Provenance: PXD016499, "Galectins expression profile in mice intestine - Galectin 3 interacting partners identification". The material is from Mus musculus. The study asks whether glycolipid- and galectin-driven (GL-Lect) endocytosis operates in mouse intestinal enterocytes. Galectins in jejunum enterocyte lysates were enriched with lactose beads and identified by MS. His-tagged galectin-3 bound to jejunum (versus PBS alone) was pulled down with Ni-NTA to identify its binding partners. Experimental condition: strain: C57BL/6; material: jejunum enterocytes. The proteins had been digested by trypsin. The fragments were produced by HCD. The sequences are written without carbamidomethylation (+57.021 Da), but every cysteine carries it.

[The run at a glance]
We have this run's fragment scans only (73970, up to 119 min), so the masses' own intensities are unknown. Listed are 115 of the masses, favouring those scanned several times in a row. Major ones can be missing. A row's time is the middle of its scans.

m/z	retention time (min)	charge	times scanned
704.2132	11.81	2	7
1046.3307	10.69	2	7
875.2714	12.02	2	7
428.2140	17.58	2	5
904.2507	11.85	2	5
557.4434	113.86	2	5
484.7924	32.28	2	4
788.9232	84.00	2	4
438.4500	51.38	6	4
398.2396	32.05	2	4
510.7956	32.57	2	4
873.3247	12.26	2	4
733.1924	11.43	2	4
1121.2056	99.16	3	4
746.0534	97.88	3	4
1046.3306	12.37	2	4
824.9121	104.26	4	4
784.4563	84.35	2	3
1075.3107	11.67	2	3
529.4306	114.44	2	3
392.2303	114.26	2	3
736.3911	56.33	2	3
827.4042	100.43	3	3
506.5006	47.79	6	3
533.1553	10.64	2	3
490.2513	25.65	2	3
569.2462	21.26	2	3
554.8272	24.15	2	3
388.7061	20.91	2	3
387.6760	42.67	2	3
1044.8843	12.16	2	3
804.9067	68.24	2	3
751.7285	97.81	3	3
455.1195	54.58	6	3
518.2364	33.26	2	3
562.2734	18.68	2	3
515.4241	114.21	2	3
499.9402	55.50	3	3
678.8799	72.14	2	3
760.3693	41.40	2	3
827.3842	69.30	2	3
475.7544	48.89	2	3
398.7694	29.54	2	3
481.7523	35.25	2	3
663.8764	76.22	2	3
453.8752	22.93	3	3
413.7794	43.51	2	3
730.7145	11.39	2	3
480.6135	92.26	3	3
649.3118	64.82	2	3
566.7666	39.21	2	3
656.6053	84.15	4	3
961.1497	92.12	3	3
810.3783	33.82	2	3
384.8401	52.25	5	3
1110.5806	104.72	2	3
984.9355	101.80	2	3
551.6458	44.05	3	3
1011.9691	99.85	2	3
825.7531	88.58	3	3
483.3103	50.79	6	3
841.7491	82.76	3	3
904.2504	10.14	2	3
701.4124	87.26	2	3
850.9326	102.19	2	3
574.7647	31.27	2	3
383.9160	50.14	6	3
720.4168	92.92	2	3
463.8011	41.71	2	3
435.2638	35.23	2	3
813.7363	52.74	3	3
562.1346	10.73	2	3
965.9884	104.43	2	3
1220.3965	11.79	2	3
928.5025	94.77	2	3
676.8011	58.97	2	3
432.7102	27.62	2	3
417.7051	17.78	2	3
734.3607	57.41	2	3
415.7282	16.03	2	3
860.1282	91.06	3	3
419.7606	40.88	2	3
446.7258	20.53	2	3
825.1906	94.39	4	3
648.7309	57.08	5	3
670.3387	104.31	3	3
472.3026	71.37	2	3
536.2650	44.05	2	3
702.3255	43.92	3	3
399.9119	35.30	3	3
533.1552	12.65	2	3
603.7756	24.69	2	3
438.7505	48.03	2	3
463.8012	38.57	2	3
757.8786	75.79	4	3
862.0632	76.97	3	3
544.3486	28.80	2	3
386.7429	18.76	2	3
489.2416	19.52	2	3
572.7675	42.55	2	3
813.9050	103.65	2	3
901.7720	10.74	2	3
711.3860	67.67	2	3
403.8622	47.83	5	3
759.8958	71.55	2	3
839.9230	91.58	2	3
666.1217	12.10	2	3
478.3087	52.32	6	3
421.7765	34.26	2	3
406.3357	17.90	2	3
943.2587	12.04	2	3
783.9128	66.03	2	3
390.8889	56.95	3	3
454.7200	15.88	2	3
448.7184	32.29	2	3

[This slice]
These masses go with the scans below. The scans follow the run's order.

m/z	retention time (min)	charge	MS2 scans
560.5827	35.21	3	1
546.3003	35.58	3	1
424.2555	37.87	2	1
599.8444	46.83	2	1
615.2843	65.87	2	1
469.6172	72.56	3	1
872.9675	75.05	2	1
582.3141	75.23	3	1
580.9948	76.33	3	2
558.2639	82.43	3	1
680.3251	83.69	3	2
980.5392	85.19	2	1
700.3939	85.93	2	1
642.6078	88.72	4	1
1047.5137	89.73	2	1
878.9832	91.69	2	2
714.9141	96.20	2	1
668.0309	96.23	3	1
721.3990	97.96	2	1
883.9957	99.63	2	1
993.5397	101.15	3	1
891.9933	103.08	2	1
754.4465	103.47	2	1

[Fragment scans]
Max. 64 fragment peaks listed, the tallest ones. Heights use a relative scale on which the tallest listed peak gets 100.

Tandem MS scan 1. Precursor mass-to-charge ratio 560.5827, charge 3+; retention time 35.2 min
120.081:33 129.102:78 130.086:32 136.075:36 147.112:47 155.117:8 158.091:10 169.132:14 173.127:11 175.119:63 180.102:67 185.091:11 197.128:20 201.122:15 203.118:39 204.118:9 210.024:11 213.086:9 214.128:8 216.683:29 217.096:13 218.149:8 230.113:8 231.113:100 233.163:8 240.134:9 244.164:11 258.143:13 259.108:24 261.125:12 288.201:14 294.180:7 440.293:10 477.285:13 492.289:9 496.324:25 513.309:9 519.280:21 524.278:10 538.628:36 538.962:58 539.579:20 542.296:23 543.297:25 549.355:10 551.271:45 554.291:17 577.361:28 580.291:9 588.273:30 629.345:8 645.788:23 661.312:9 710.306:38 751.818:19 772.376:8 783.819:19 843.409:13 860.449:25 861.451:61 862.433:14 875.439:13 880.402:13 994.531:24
Peptide: LM(ox)EN(deam)GRWDEANAEK, probability 90%
Annotation:
- y(1) +K, 147.112
- y(6), 661.312
- y(10)^2, 588.273
- y(11)^2 +N(deam), 645.788
- y(12)^2 +E, 710.306
- y(13)^2 +M(ox), 783.819
- b(2) +LM(ox), 261.125
- y(1)-H2O, 129.102
- y(1)-NH3, 130.086
- y(2)-H2O, 258.143
- b(2)-CH4SO, 197.128

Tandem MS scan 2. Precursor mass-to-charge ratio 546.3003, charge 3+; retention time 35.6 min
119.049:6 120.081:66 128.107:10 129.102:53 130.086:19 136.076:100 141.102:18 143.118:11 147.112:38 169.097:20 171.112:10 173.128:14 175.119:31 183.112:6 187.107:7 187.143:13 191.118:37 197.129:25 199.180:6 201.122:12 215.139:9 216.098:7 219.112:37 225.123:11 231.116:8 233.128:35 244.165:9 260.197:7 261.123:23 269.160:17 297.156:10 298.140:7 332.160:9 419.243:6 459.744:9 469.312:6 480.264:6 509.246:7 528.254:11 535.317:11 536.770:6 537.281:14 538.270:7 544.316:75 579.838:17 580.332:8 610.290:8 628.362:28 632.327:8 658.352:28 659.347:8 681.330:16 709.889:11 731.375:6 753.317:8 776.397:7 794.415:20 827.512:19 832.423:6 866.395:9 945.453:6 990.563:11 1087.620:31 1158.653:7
Peptide: FAYPAPYTTRPPKK, probability 99%
Annotation:
- y(1) +K, 147.112
- y(4) +PPK, 469.312
- y(7) +TTR, 827.512
- y(8) +Y, 990.563
- y(9) +P, 1087.620
- y(9)^2, 544.316
- y(10) +A, 1158.653
- y(10)^2, 579.838
- y(11)^2 +P, 628.362
- y(11)^3, 419.243
- y(12)^2 +Y, 709.889
- b(2) +FA, 219.112
- y(1)-H2O, 129.102
- y(1)-NH3, 130.086
- y(9)-H2O^2, 535.317
- a(2), 191.118
- internal PA-CO, 141.102
- internal PA, 169.097
- internal YP-CO, 233.128
- internal YP, 261.123
- internal AYP, 332.160
- imm. F, 120.081
- imm. Y, 136.076

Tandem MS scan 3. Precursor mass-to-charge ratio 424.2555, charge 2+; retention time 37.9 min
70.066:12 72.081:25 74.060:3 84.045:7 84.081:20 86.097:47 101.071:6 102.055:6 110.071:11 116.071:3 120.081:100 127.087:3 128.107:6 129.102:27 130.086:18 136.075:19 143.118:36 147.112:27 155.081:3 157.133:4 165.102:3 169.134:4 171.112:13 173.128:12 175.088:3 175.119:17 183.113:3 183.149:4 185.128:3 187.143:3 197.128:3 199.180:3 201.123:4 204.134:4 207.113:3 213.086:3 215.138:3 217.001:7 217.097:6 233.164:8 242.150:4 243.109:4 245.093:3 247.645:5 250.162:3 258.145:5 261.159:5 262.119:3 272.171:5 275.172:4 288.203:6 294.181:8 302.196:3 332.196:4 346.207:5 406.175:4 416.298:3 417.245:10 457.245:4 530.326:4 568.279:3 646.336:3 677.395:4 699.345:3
Peptide: AVFLAAQK, probability 99%
Annotation:
- y(1) +K, 147.112
- y(2) +Q, 275.172
- y(3) +A, 346.207
- y(4) +A, 417.245
- y(5) +L, 530.326
- y(6) +F, 677.395
- b(2) +AV, 171.112
- y(1)-H2O, 129.102
- y(1)-NH3, 130.086
- y(2)-NH3, 258.145
- a(2), 143.118
- internal LA-CO, 157.133
- internal LA, 185.128
- internal FL-CO, 233.164
- internal FL, 261.159
- internal FLA, 332.196
- imm. V, 72.081
- imm. Q-NH3, 84.045
- imm. K-NH3, 84.081
- imm. L/I, 86.097
- imm. Q, 101.071
- imm. F, 120.081

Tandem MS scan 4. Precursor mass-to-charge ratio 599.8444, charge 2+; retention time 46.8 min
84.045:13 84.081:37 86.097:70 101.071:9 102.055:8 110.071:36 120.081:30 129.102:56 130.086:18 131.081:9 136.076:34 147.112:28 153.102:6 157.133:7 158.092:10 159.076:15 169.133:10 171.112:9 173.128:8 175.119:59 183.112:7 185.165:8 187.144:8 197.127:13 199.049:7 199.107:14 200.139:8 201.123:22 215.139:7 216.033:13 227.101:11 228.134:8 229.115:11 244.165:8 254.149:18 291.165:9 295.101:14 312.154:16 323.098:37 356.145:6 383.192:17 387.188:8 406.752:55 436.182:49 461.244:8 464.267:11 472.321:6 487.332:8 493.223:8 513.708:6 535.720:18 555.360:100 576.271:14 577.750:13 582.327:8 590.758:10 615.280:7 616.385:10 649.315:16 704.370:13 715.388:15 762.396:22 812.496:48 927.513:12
Peptide: GTLDPVEKALR, probability 99%
Annotation:
- y(1) +R, 175.119
- y(4) +KAL, 487.332
- y(5) +E, 616.385
- y(7) +PV, 812.496
- y(7)^2, 406.752
- y(8) +D, 927.513
- y(8)^2, 464.267
- b(2) +GT, 159.076
- b(4) +LD, 387.188
- y(1)-NH3, 158.092
- b(3)-H2O, 254.149
- a(2), 131.081
- a(3), 244.165
- internal DPV, 312.154
- imm. E-H2O, 84.045
- imm. K-NH3, 84.081
- imm. L/I, 86.097
- imm. E, 102.055

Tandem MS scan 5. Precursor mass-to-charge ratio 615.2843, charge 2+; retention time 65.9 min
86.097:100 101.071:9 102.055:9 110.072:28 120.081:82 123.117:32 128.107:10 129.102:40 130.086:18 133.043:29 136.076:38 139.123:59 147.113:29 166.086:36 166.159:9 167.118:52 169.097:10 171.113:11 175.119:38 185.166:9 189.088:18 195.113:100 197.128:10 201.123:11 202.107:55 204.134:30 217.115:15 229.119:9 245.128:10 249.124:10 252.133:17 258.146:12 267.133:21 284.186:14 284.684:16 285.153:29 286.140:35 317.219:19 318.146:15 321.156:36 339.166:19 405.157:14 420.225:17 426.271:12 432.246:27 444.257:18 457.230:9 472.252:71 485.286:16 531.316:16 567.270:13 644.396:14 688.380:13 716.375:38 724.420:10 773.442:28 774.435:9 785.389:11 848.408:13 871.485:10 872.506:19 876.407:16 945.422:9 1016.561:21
Peptide: DRTVPFCSTF, probability 99%
Annotation:
- y(1) +F, 166.086
- y(2) +T, 267.133
- b(4), 472.252
- b(5)^2 +P, 285.153
- b(6) +F, 716.375
- b(7) +C, 876.407
- y(2)-H2O, 249.124
- b(8)-H2O, 945.422
- a(4), 444.257
- a(6), 688.380
- a(7), 848.408
- imm. F, 120.081
- imm. C(cam), 133.043

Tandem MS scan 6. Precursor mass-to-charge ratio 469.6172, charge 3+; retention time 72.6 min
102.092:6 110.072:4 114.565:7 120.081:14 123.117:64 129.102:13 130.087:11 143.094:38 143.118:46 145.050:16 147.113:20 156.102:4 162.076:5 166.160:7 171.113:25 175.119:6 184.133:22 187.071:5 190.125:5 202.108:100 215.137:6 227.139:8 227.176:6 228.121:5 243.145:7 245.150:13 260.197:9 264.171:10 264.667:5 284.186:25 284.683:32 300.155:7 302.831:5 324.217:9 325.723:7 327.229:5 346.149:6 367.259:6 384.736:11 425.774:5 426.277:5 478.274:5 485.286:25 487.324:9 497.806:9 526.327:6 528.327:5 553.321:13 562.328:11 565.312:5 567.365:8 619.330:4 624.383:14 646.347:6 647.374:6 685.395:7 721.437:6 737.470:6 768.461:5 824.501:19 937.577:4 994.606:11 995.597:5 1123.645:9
Peptide: LGIEGLSLHNILK, probability 99%
Annotation:
- y(1) +K, 147.113
- y(2) +L, 260.197
- y(4) +NI, 487.324
- y(5) +H, 624.383
- y(6) +L, 737.470
- y(7) +S, 824.501
- y(8) +L, 937.577
- y(9) +G, 994.606
- y(9)^2, 497.806
- y(10) +E, 1123.645
- y(10)^2, 562.328
- y(12)^2 +GI, 647.374
- b(2) +LG, 171.113
- y(1)-H2O, 129.102
- y(1)-NH3, 130.087
- y(10)-H2O^2, 553.321
- a(2), 143.118
- internal GIE, 300.155
- internal LHNI, 478.274
- imm. H, 110.072

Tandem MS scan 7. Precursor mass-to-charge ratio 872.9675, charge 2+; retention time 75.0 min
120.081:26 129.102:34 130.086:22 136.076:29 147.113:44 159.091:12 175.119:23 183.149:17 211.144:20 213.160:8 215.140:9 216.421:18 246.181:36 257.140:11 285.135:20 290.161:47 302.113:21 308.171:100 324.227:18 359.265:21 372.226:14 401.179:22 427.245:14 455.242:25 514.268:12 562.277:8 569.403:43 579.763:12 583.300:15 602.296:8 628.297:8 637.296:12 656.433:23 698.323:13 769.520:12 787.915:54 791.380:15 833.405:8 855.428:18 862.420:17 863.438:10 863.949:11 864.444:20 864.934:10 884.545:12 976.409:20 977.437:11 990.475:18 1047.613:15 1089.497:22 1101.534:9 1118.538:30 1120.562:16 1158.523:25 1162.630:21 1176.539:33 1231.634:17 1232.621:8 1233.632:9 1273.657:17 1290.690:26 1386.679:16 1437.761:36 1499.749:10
Peptide: GIHFQDYDISPLLVK, probability 99%
Annotation:
- y(1) +K, 147.113
- y(2) +V, 246.181
- y(3) +L, 359.265
- y(5) +PL, 569.403
- y(6) +S, 656.433
- y(7) +I, 769.520
- y(8) +D, 884.545
- y(9) +Y, 1047.613
- y(10) +D, 1162.630
- y(11) +Q, 1290.690
- y(12) +F, 1437.761
- y(13)^2 +H, 787.915
- b(3) +GIH, 308.171
- b(4) +F, 455.242
- b(5) +Q, 583.300
- b(6) +D, 698.323
- b(8) +YD, 976.409
- b(9) +I, 1089.497
- b(10) +S, 1176.539
- b(11)^2 +P, 637.296
- b(12) +L, 1386.679
- b(13) +L, 1499.749
- y(1)-H2O, 129.102
- y(1)-NH3, 130.086
- y(11)-NH3, 1273.657
- b(3)-H2O, 290.161
- b(10)-H2O, 1158.523
- b(10)-H2O^2, 579.763
- b(11)-H2O^2, 628.297
- a(4), 427.245
- precursor-H2O^2, 863.949
- precursor-NH3^2, 864.444
- internal PL-CO, 183.149
- internal PL, 211.144
- internal LV, 213.160
- internal HF-CO, 257.140
- internal HF, 285.135
- internal PLL, 324.227
- imm. F, 120.081
- imm. Y, 136.076

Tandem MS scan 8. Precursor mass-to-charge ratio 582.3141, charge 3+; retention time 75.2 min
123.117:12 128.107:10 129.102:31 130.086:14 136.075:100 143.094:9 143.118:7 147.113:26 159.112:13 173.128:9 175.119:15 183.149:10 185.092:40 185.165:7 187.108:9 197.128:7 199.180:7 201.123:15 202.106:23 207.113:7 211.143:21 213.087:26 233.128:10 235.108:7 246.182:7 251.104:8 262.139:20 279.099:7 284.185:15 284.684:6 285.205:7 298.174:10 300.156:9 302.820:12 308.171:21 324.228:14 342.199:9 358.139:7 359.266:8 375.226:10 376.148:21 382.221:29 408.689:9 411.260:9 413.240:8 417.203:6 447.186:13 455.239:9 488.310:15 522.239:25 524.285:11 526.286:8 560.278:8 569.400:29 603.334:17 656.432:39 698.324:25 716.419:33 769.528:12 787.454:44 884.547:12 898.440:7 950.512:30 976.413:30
Same neutral mass as scan 7, at another charge and at about the same time. Recurring here: scan 7's b(8), y(1), y(2), y(3), y(5), y(6), y(7) and y(8).
Peptide: GIHFQDYDISPLLVK, probability 99%
Annotation:
- y(1) +K, 147.113
- y(2) +V, 246.182
- y(3) +L, 359.266
- y(5) +PL, 569.400
- y(5)^2, 285.205
- y(6) +S, 656.432
- y(7) +I, 769.528
- y(8) +D, 884.547
- b(3) +GIH, 308.171
- b(4) +F, 455.239
- b(6) +QD, 698.324
- b(8) +YD, 976.413
- y(1)-H2O, 129.102
- y(1)-NH3, 130.086
- a(2), 143.118
- internal ISP, 298.174
- internal PLL, 324.228
- internal ISPL, 411.260
- imm. Y, 136.075
Likely also present: DPYALDLIDK (2+, m/z 581.80): b(2) 213.087, y(2) 262.139, y(3) 375.226, b(3) 376.148, b(4) 447.186, y(4) 488.310, y(5) 603.334, y(6) 716.419, y(7) 787.454, y(8) 950.512

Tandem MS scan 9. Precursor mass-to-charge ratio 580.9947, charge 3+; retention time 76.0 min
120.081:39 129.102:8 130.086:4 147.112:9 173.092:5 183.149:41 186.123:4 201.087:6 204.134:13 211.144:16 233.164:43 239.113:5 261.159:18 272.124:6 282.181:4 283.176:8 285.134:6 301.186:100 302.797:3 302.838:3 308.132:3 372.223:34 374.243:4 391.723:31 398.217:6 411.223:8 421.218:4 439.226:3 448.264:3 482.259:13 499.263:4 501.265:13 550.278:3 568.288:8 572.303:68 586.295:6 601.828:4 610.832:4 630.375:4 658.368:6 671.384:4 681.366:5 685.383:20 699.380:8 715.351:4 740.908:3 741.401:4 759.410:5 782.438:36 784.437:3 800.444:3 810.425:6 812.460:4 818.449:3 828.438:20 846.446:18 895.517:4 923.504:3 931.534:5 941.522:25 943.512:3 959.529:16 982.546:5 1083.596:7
Peptide: LFLFHTSLPIAEAPGK, probability 99%
Annotation:
- y(1) +K, 147.112
- y(2) +G, 204.134
- y(3) +P, 301.186
- y(4) +A, 372.223
- y(5) +E, 501.265
- y(6) +A, 572.303
- y(7) +I, 685.383
- y(8) +P, 782.438
- y(8)^2, 391.723
- y(9) +L, 895.517
- y(9)^2, 448.264
- y(10) +S, 982.546
- y(11) +T, 1083.596
- y(12)^2 +H, 610.832
- y(14)^2 +LF, 740.908
- b(2) +LF, 261.159
- b(3) +L, 374.243
- b(5) +FH, 658.368
- b(6) +T, 759.410
- b(7) +S, 846.446
- b(8) +L, 959.529
- y(1)-H2O, 129.102
- y(1)-NH3, 130.086
- y(2)-H2O, 186.123
- y(3)-H2O, 283.176
- y(12)-H2O^2, 601.828
- b(6)-H2O, 741.401
- b(7)-H2O, 828.438
- b(8)-H2O, 941.522
- a(2), 233.164
- a(5), 630.375
- a(7), 818.449
- a(8), 931.534
- internal AE-CO, 173.092
- internal LP-CO, 183.149
- internal AE, 201.087
- internal LP, 211.144
- internal HT, 239.113
- internal AEA, 272.124
- internal PIA, 282.181
- internal FH, 285.134
- internal LFH, 398.217
- internal PIAE, 411.223
- internal HTSL, 439.226
- internal PIAEA, 482.259
- internal LFHT, 499.263
- imm. F, 120.081

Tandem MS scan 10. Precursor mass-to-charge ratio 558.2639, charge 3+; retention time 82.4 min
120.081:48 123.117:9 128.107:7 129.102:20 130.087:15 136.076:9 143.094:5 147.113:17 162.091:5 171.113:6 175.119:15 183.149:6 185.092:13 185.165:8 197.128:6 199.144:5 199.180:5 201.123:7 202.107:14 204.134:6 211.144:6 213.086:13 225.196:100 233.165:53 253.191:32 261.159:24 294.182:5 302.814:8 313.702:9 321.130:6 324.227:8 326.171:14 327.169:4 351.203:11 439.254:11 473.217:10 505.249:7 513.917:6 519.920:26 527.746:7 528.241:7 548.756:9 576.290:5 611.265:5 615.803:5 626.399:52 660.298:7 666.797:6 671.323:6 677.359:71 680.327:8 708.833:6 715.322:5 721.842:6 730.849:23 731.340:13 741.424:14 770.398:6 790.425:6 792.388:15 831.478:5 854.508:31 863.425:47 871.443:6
Peptide: DPTEVTAIGAVEASFK + a calcium ion in place of two protons (+37.947 Da) (site open), probability 40%; else something else, probability 60%
Annotation:
- y(1) +K, 147.113
- y(2) +F, 294.182
- y(12)^2, 615.803
- y(13)^2 +E, 680.327
- y(14)^2 +T, 730.849
- y(15)^3 +P, 519.920
- b(2) +DP, 213.086
- y(1)-H2O, 129.102
- y(1)-NH3, 130.087
- y(13)-H2O^2, 671.323
- y(14)-H2O^2, 721.842
- a(2), 185.092
- imm. F, 120.081

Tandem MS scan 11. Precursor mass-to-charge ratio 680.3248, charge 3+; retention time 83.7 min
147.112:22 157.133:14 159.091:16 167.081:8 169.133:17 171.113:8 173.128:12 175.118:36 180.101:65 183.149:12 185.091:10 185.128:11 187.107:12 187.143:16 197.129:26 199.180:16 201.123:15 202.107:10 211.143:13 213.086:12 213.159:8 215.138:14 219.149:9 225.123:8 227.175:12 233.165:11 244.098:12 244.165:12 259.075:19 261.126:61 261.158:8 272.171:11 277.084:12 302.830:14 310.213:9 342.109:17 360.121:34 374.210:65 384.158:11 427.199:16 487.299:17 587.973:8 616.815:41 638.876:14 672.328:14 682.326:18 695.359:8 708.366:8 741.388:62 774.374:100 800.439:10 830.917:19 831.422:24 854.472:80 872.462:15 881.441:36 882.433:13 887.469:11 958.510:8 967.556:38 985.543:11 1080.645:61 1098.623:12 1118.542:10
Peptide: EM(ox)TLWESLGETWMRPR isolated at M+1, probability 90%
Annotation:
- y(1) +R, 175.118
- y(2) +P, 272.171
- y(10)^2, 616.815
- y(12)^2 +WE, 774.374
- y(13)^2 +L, 830.917
- y(14)^2 +T, 881.441
- b(2) +EM(ox), 277.084
- y(11)-H2O^2, 672.328
- b(2)-CH4SO, 213.086
- b(2)-H2O, 259.075
- b(3)-H2O, 360.121
- imm. W, 159.091
- y(13)^2 isotope, 831.422

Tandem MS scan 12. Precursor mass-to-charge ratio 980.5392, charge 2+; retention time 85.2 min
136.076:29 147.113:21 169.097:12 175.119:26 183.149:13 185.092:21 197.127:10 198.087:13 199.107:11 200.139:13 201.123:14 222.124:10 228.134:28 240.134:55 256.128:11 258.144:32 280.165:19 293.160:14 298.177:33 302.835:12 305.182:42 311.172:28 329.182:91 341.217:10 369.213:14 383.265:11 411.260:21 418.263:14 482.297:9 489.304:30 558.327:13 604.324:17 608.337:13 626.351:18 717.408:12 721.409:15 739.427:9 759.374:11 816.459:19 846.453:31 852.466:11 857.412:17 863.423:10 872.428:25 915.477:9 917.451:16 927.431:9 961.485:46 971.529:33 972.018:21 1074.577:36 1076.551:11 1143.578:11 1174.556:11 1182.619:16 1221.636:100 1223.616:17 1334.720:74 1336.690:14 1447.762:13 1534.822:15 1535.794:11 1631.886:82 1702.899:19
Peptide: EKAPSIIFIDELDAIGTK, probability 99%
Annotation:
- y(1) +K, 147.113
- y(3) +GT, 305.182
- y(4) +I, 418.263
- y(5) +A, 489.304
- y(6) +D, 604.324
- y(7) +L, 717.408
- y(8) +E, 846.453
- y(9) +D, 961.485
- y(10) +I, 1074.577
- y(11) +F, 1221.636
- y(12) +I, 1334.720
- y(14) +SI, 1534.822
- y(15) +P, 1631.886
- y(15)^2, 816.459
- y(16) +A, 1702.899
- b(2) +EK, 258.144
- b(3) +A, 329.182
- b(6) +PSI, 626.351
- b(7) +I, 739.427
- b(2)-H2O, 240.134
- b(3)-H2O, 311.172
- b(6)-H2O, 608.337
- precursor-H2O^2, 971.529
- precursor-NH3^2, 972.018
- internal AP, 169.097
- internal PS, 185.092
- internal KA, 200.139
- internal SI, 201.123
- internal APS, 256.128
- internal PSI-H2O, 280.165
- internal PSI, 298.177
- internal APSI, 369.213
- internal PSII, 411.260
- internal PSIIF, 558.327

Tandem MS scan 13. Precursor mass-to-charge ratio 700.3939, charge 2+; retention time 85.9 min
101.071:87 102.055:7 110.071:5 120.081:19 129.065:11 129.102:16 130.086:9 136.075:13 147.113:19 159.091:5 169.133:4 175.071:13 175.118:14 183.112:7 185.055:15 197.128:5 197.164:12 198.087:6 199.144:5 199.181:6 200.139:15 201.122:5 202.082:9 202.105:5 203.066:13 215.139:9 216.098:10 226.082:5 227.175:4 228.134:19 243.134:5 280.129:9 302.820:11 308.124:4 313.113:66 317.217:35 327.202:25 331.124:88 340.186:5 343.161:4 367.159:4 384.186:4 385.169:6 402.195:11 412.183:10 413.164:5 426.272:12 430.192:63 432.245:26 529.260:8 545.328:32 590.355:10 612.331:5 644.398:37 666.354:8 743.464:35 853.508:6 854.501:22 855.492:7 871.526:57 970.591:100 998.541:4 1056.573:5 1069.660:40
Peptide: DSQVVQVVLDGLK, probability 99%
Annotation:
- y(1) +K, 147.113
- y(3) +GL, 317.217
- y(4) +D, 432.245
- y(5) +L, 545.328
- y(6) +V, 644.398
- y(7) +V, 743.464
- y(8) +Q, 871.526
- y(9) +V, 970.591
- y(10) +V, 1069.660
- b(2) +DS, 203.066
- b(3) +Q, 331.124
- b(4) +V, 430.192
- b(5) +V, 529.260
- y(1)-H2O, 129.102
- y(1)-NH3, 130.086
- y(8)-H2O, 853.508
- y(8)-NH3, 854.501
- y(11)-H2O^2, 590.355
- b(2)-H2O, 185.055
- b(3)-H2O, 313.113
- b(4)-H2O, 412.183
- b(4)-NH3, 413.164
- a(2), 175.071
- a(4), 402.195
- internal SQ-H2O, 198.087
- internal VV, 199.144
- internal QV-CO, 200.139
- internal SQ, 216.098
- internal QV, 228.134
- internal QVV, 327.202
- internal VVQV, 426.272
- imm. Q, 101.071

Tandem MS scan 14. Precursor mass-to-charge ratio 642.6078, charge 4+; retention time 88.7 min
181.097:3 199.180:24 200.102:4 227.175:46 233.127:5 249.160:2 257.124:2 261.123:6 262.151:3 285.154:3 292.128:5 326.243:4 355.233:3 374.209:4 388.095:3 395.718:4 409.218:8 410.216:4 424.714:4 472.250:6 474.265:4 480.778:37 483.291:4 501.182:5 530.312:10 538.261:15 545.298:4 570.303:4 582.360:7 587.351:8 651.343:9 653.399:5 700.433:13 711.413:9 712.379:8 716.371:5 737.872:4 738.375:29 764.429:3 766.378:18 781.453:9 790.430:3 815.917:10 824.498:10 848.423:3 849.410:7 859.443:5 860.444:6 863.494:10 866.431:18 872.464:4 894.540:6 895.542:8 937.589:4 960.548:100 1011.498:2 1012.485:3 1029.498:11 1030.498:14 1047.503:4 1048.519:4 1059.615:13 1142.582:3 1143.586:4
Peptide: KGGGNLLAIIVGGAQEALDARPGAYR, probability 90%
Annotation:
- y(3) +AYR, 409.218
- y(7), 790.430
- y(7)^2, 395.718
- y(10)^2 +ALD, 545.298
- y(14)^2, 737.872
- y(15)^2 +G, 766.378
- y(16)^2 +V, 815.917
- y(17)^2 +I, 872.464
- b(8), 711.413
- b(9) +I, 824.498
- b(10) +I, 937.589
Likely also present: LLQQVAQIYQSIEFSR (3+, m/z 641.68): b(2) 227.175, y(2) 262.151, b(3) 355.233, b(4) 483.291, y(4) 538.261, b(5) 582.360, y(5) 651.343, b(6) 653.399, y(6) 738.375, b(7) 781.453, y(7) 866.431, b(8) 894.540, y(8) 1029.498, y(9) 1142.582

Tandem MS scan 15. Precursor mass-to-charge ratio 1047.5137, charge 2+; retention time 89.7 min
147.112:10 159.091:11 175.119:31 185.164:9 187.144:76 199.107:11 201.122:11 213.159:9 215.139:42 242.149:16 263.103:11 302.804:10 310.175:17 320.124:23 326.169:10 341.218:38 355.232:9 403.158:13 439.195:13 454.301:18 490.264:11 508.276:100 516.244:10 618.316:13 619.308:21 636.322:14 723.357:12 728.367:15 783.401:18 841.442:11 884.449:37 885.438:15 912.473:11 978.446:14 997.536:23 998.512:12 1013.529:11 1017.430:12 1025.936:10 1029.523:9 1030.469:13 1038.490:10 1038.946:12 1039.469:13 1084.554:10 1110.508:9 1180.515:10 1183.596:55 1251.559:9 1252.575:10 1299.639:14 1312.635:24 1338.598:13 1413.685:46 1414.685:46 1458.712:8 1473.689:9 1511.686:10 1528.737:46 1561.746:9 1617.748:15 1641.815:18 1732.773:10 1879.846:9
Peptide: TIFDGFTEGEITFQPTYK, probability 90%
Annotation:
- y(1) +K, 147.112
- y(2) +Y, 310.175
- y(4) +PT, 508.276
- y(6) +FQ, 783.401
- y(7) +T, 884.449
- y(8) +I, 997.536
- y(10) +GE, 1183.596
- y(11) +E, 1312.635
- y(12) +T, 1413.685
- b(2) +TI, 215.139
- y(4)-H2O, 490.264
- y(5)-NH3, 619.308
- b(5)-H2O, 516.244
- a(2), 187.144
- precursor-H2O^2, 1038.490
- internal PT, 199.107
- internal FD, 263.103
- internal FDG, 320.124
- y(12) isotope, 1414.685

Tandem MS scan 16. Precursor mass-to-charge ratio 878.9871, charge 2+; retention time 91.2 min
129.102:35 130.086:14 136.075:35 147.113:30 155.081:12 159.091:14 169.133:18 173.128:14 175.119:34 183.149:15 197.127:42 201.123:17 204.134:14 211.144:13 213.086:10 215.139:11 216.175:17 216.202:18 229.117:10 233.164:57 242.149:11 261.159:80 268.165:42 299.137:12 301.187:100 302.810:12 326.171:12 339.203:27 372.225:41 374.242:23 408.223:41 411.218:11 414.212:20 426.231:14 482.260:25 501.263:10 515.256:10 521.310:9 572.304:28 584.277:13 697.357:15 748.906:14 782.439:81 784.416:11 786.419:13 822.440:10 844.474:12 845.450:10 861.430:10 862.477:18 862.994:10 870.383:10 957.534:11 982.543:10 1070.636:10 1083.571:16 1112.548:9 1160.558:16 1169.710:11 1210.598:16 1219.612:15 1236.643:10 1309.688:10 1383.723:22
Relative to scan 9, this peptide measures about 16.00 Da heavier. The peaks in common include that scan's y(1), y(2), y(3), y(4), y(5), y(6), y(8) and y(10). Moved by the same mass, divided by the ion's charge: that scan's y(14)^2 to 748.906.
Peptide: LFLFH(ox)TSLPIAEAPGK, probability 75%; else something else, probability 25%
Annotation:
- y(1) +K, 147.113
- y(2) +G, 204.134
- y(3) +P, 301.187
- y(4) +A, 372.225
- y(5) +E, 501.263
- y(6) +A, 572.304
- y(8) +PI, 782.439
- y(10) +SL, 982.543
- y(12) +H(ox)T, 1236.643
- y(13) +F, 1383.723
- y(14)^2 +L, 748.906
- y(15)^2 +F, 822.440
- b(2) +LF, 261.159
- b(3) +L, 374.242
- b(4) +F, 521.310
- y(1)-H2O, 129.102
- y(1)-NH3, 130.086
- y(12)-NH3, 1219.612
- a(2), 233.164
- internal PG, 155.081
- internal SL-CO, 173.128
- internal LP-CO, 183.149
- internal SL, 201.123
- internal LP, 211.144
- internal FLF, 408.223
- internal LFH(ox), 414.212
- internal PIAEA, 482.260
- internal LFH(ox)T, 515.256

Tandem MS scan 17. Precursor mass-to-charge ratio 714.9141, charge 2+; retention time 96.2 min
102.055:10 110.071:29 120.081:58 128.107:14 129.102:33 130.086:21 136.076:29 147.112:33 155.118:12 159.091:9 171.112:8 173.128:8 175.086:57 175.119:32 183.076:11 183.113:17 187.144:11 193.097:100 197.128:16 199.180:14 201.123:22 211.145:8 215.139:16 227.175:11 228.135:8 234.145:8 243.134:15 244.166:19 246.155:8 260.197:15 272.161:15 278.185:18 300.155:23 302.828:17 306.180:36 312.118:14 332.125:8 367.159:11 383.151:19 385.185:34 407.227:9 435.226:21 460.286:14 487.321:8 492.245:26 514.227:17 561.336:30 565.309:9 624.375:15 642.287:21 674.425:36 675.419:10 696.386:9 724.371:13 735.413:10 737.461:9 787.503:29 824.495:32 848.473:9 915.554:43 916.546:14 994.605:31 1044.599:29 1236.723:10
Peptide: unassigned

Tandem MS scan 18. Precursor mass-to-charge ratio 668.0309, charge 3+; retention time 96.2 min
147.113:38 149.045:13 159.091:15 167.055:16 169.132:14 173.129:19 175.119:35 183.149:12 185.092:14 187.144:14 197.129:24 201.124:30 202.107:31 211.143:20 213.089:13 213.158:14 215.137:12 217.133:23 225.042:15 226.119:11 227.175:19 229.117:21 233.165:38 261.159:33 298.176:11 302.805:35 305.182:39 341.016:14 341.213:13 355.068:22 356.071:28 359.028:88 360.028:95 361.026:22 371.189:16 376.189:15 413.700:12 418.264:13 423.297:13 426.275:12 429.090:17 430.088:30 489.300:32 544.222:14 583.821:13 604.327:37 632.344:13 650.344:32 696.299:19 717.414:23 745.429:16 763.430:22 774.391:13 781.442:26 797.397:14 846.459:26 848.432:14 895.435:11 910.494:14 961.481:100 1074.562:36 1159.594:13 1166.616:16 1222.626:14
Peptide: EK(ac)APSIIFIDELDAIGTK, probability 40%; else (ac)-EKAPSIIFIDELDAIGTK, probability 20%; else something else, probability 40%
Annotation under the best match:
- y(1) +K, 147.113
- y(3) +GT, 305.182
- y(4) +I, 418.264
- y(5) +A, 489.300
- y(6) +D, 604.327
- y(7) +L, 717.414
- y(8) +E, 846.459
- y(9) +D, 961.481
- y(10) +I, 1074.562
- b(3) +EK(ac)A, 371.189
- b(7), 781.442
- y(4)-NH3^2, 201.124
- b(6)-H2O, 650.344
- b(7)-H2O, 763.430
- b(8)-H2O, 910.494
- internal PSI, 298.176

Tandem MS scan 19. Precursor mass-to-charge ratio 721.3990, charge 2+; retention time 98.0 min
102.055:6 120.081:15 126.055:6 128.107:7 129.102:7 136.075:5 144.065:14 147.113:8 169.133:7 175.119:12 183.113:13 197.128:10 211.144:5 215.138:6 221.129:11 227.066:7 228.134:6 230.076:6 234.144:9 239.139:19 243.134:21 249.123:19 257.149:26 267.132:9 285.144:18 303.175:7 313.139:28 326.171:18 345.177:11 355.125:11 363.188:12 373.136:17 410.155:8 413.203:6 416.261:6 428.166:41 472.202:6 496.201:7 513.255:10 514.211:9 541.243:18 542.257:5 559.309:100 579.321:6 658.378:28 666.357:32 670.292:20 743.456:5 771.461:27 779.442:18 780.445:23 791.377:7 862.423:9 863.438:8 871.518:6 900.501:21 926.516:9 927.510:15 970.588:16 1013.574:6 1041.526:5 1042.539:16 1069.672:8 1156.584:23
Peptide: (ac)-DSQVVQVVLDGLK, probability 35%; else something else, probability 65%
Annotation:
- y(1) +K, 147.113
- y(7), 743.456
- y(8) +Q, 871.518
- y(9) +V, 970.588
- y(10) +V, 1069.672
- b(3) +(ac)-DSQ, 373.136
- b(4) +V, 472.202
- y(1)-H2O, 129.102
- b(2)-H2O, 227.066
- b(3)-H2O, 355.125

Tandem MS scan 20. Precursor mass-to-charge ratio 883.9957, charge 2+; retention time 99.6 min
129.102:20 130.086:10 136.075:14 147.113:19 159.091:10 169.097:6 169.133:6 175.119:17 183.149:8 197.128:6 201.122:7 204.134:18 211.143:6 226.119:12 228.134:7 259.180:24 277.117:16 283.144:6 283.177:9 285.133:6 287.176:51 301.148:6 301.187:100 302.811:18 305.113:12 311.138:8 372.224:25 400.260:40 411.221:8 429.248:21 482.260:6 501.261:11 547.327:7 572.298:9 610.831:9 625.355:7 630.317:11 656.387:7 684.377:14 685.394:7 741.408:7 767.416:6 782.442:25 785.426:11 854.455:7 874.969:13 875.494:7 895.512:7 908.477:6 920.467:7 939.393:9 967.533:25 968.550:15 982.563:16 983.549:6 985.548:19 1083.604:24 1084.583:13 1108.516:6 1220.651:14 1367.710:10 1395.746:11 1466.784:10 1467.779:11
Against scan 9, the neutral mass is about 26.01 Da heavier. Recurring here: scan 9's y(5), y(6), y(7), y(8), y(9), y(10), y(11) and y(12)^2. Shifted by that mass: that scan's b(2) to 287.176, b(3) to 400.260, b(5) to 684.377, b(6) to 785.426, b(8) to 985.548.
Peptide: (+26)-LFLFHTSLPIAEAPGK, probability 90%
Annotation:
- y(1) +K, 147.113
- y(2) +G, 204.134
- y(3) +P, 301.187
- y(4) +A, 372.224
- y(5) +E, 501.261
- y(6) +A, 572.298
- y(7) +I, 685.394
- y(8) +P, 782.442
- y(9) +L, 895.512
- y(10) +S, 982.563
- y(11) +T, 1083.604
- y(12) +H, 1220.651
- y(12)^2, 610.831
- y(13) +F, 1367.710
- b(2) +(+26)-LF, 287.176
- b(3) +L, 400.260
- b(4) +F, 547.327
- b(5) +H, 684.377
- b(6) +T, 785.426
- b(8) +SL, 985.548
- b(12), 1395.746
- b(13) +A, 1466.784
- y(1)-H2O, 129.102
- y(1)-NH3, 130.086
- y(3)-H2O, 283.177
- b(6)-H2O, 767.416
- b(7)-H2O, 854.455
- b(8)-H2O, 967.533
- a(2), 259.180
- a(5), 656.387
- precursor-NH3^2, 875.494
- internal AP, 169.097
- internal LP-CO, 183.149
- internal SL, 201.122
- internal LP, 211.143
- internal APG, 226.119
- internal FH, 285.133
- internal PIAE, 411.221
- internal PIAEA, 482.260
- b(13) isotope, 1467.779

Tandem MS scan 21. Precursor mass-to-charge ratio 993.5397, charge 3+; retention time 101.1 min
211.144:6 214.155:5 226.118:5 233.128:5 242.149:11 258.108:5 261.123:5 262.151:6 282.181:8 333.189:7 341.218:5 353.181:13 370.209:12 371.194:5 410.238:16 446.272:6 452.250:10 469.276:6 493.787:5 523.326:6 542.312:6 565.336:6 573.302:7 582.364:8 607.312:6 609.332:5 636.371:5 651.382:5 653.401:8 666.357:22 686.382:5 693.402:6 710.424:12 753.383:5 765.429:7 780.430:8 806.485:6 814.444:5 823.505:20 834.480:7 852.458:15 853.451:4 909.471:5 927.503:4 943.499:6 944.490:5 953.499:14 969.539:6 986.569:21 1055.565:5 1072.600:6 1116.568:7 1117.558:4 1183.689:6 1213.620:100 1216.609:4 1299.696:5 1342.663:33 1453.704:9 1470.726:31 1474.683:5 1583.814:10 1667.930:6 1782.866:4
Peptide: QLQVLAGIYPIAQIQEPYTSVGYLASR, probability 99%
Annotation:
- y(2) +SR, 262.151
- y(3) +A, 333.189
- y(4) +L, 446.272
- y(5) +Y, 609.332
- y(6) +G, 666.357
- y(7) +V, 765.429
- y(8) +S, 852.458
- y(9) +T, 953.499
- y(10) +Y, 1116.568
- y(11) +P, 1213.620
- y(11)^2, 607.312
- y(12) +E, 1342.663
- y(13) +Q, 1470.726
- y(14) +I, 1583.814
- b(2) +QL, 242.149
- b(3) +Q, 370.209
- b(4) +V, 469.276
- b(5) +L, 582.364
- b(6) +A, 653.401
- b(7) +G, 710.424
- b(8) +I, 823.505
- b(9) +Y, 986.569
- y(13)-NH3, 1453.704
- b(3)-NH3, 353.181
- b(4)-NH3, 452.250
- b(5)-NH3, 565.336
- b(6)-NH3, 636.371
- b(7)-NH3, 693.402
- b(8)-NH3, 806.485
- b(9)-NH3, 969.539
- a(2), 214.155
- internal PI, 211.144
- internal YP-CO, 233.128
- internal QE, 258.108
- internal YP, 261.123
- internal PIA, 282.181
- internal LQV, 341.218
- internal IQE, 371.194
- internal PIAQ, 410.238
- internal PIAQI, 523.326
- internal PIAQIQ, 651.382

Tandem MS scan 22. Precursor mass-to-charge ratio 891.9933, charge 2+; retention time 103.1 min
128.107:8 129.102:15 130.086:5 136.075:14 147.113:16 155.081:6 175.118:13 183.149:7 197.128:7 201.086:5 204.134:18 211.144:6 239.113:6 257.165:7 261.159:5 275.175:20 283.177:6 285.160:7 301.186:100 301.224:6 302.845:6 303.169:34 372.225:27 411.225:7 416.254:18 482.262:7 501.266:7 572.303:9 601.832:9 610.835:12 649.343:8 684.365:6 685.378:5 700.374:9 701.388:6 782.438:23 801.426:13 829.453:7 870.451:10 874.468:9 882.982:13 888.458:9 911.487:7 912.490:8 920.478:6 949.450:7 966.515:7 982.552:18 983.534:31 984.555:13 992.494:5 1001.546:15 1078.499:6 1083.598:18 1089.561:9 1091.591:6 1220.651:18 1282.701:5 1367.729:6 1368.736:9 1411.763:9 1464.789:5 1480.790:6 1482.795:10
Compared with scan 9, this peptide measures about 42.01 Da heavier. Recurring here: that scan's y(4), y(5), y(6), y(7), y(8), y(10), y(11) and y(12)^2. Moved by the same mass: scan 9's b(2) to 303.169, b(3) to 416.254, b(5) to 700.374, b(6) to 801.426, b(7) to 888.458.
Peptide: (ac)-LFLFHTSLPIAEAPGK, probability 80%; else something else, probability 20%
Annotation:
- y(1) +K, 147.113
- y(2) +G, 204.134
- y(3) +P, 301.186
- y(4) +A, 372.225
- y(5) +E, 501.266
- y(6) +A, 572.303
- y(7) +I, 685.378
- y(8) +P, 782.438
- y(10) +SL, 982.552
- y(11) +T, 1083.598
- y(12) +H, 1220.651
- y(12)^2, 610.835
- y(13) +F, 1367.729
- y(13)^2, 684.365
- y(14) +L, 1480.790
- b(2) +(ac)-LF, 303.169
- b(3) +L, 416.254
- b(5) +FH, 700.374
- b(6) +T, 801.426
- b(7) +S, 888.458
- b(8) +L, 1001.546
- b(11) +PIA, 1282.701
- b(12) +E, 1411.763
- b(13) +A, 1482.795
- y(1)-H2O, 129.102
- y(1)-NH3, 130.086
- y(3)-H2O, 283.177
- y(12)-H2O^2, 601.832
- b(2)-H2O, 285.160
- b(7)-H2O, 870.451
- b(8)-H2O, 983.534
- b(13)-H2O, 1464.789
- a(1), 128.107
- a(2), 275.175
- precursor-H2O^2, 882.982
- internal PG, 155.081
- internal LP-CO, 183.149
- internal AE, 201.086
- internal LP, 211.144
- internal HT, 239.113
- internal FL, 261.159
- internal PIAE, 411.225
- internal PIAEA, 482.262
- y(13) isotope, 1368.736

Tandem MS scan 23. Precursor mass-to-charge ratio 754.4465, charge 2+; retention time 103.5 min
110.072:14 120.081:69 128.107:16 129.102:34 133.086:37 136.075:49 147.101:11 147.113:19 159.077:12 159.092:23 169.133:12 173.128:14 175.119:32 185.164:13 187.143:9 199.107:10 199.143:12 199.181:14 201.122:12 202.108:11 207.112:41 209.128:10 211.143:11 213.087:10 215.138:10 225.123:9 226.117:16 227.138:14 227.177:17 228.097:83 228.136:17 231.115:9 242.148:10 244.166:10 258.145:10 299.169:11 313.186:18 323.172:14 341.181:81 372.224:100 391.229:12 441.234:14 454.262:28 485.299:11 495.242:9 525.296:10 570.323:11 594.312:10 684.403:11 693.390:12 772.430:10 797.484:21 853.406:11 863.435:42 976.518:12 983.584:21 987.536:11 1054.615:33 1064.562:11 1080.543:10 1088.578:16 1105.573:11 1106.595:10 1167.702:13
Peptide: (ac)-ANLIASVLAQIPQK, probability 85%; else something else, probability 15%
Annotation:
- y(1) +K, 147.113
- y(3) +PQ, 372.224
- y(4) +I, 485.299
- y(6) +AQ, 684.403
- y(7) +L, 797.484
- y(9) +SV, 983.584
- y(10) +A, 1054.615
- y(11) +I, 1167.702
- b(2) +(ac)-AN, 228.097
- b(3) +L, 341.181
- b(4) +I, 454.262
- b(5) +A, 525.296
- y(1)-H2O, 129.102
- y(2)-NH3, 258.145
- b(3)-H2O, 323.172
- b(7)-H2O, 693.390
- a(3), 313.186

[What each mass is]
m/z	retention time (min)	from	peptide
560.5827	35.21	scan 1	LM(ox)EN(deam)GRWDEANAEK
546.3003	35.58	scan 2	FAYPAPYTTRPPKK
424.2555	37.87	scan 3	AVFLAAQK
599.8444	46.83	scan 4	GTLDPVEKALR
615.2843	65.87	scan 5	DRTVPFCSTF
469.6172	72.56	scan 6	LGIEGLSLHNILK
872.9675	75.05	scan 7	GIHFQDYDISPLLVK
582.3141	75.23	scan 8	GIHFQDYDISPLLVK
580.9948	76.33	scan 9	LFLFHTSLPIAEAPGK
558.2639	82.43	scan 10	DPTEVTAIGAVEASFK with a calcium ion in place of two protons (+37.947 Da); the site is not settled (only a guess)
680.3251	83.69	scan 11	EM(ox)TLWESLGETWMRPR isolated at M+1
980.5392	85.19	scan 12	EKAPSIIFIDELDAIGTK
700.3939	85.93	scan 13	DSQVVQVVLDGLK
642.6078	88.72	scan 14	KGGGNLLAIIVGGAQEALDARPGAYR
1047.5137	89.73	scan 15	TIFDGFTEGEITFQPTYK
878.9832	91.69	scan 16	LFLFH(ox)TSLPIAEAPGK (uncertain)
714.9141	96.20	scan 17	no label
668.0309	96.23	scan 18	EK(ac)APSIIFIDELDAIGTK (only a guess)
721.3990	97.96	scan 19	(ac)-DSQVVQVVLDGLK (only a guess)
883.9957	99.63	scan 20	(+26)-LFLFHTSLPIAEAPGK
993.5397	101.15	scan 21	QLQVLAGIYPIAQIQEPYTSVGYLASR
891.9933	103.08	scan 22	(ac)-LFLFHTSLPIAEAPGK (uncertain)
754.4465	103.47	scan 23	(ac)-ANLIASVLAQIPQK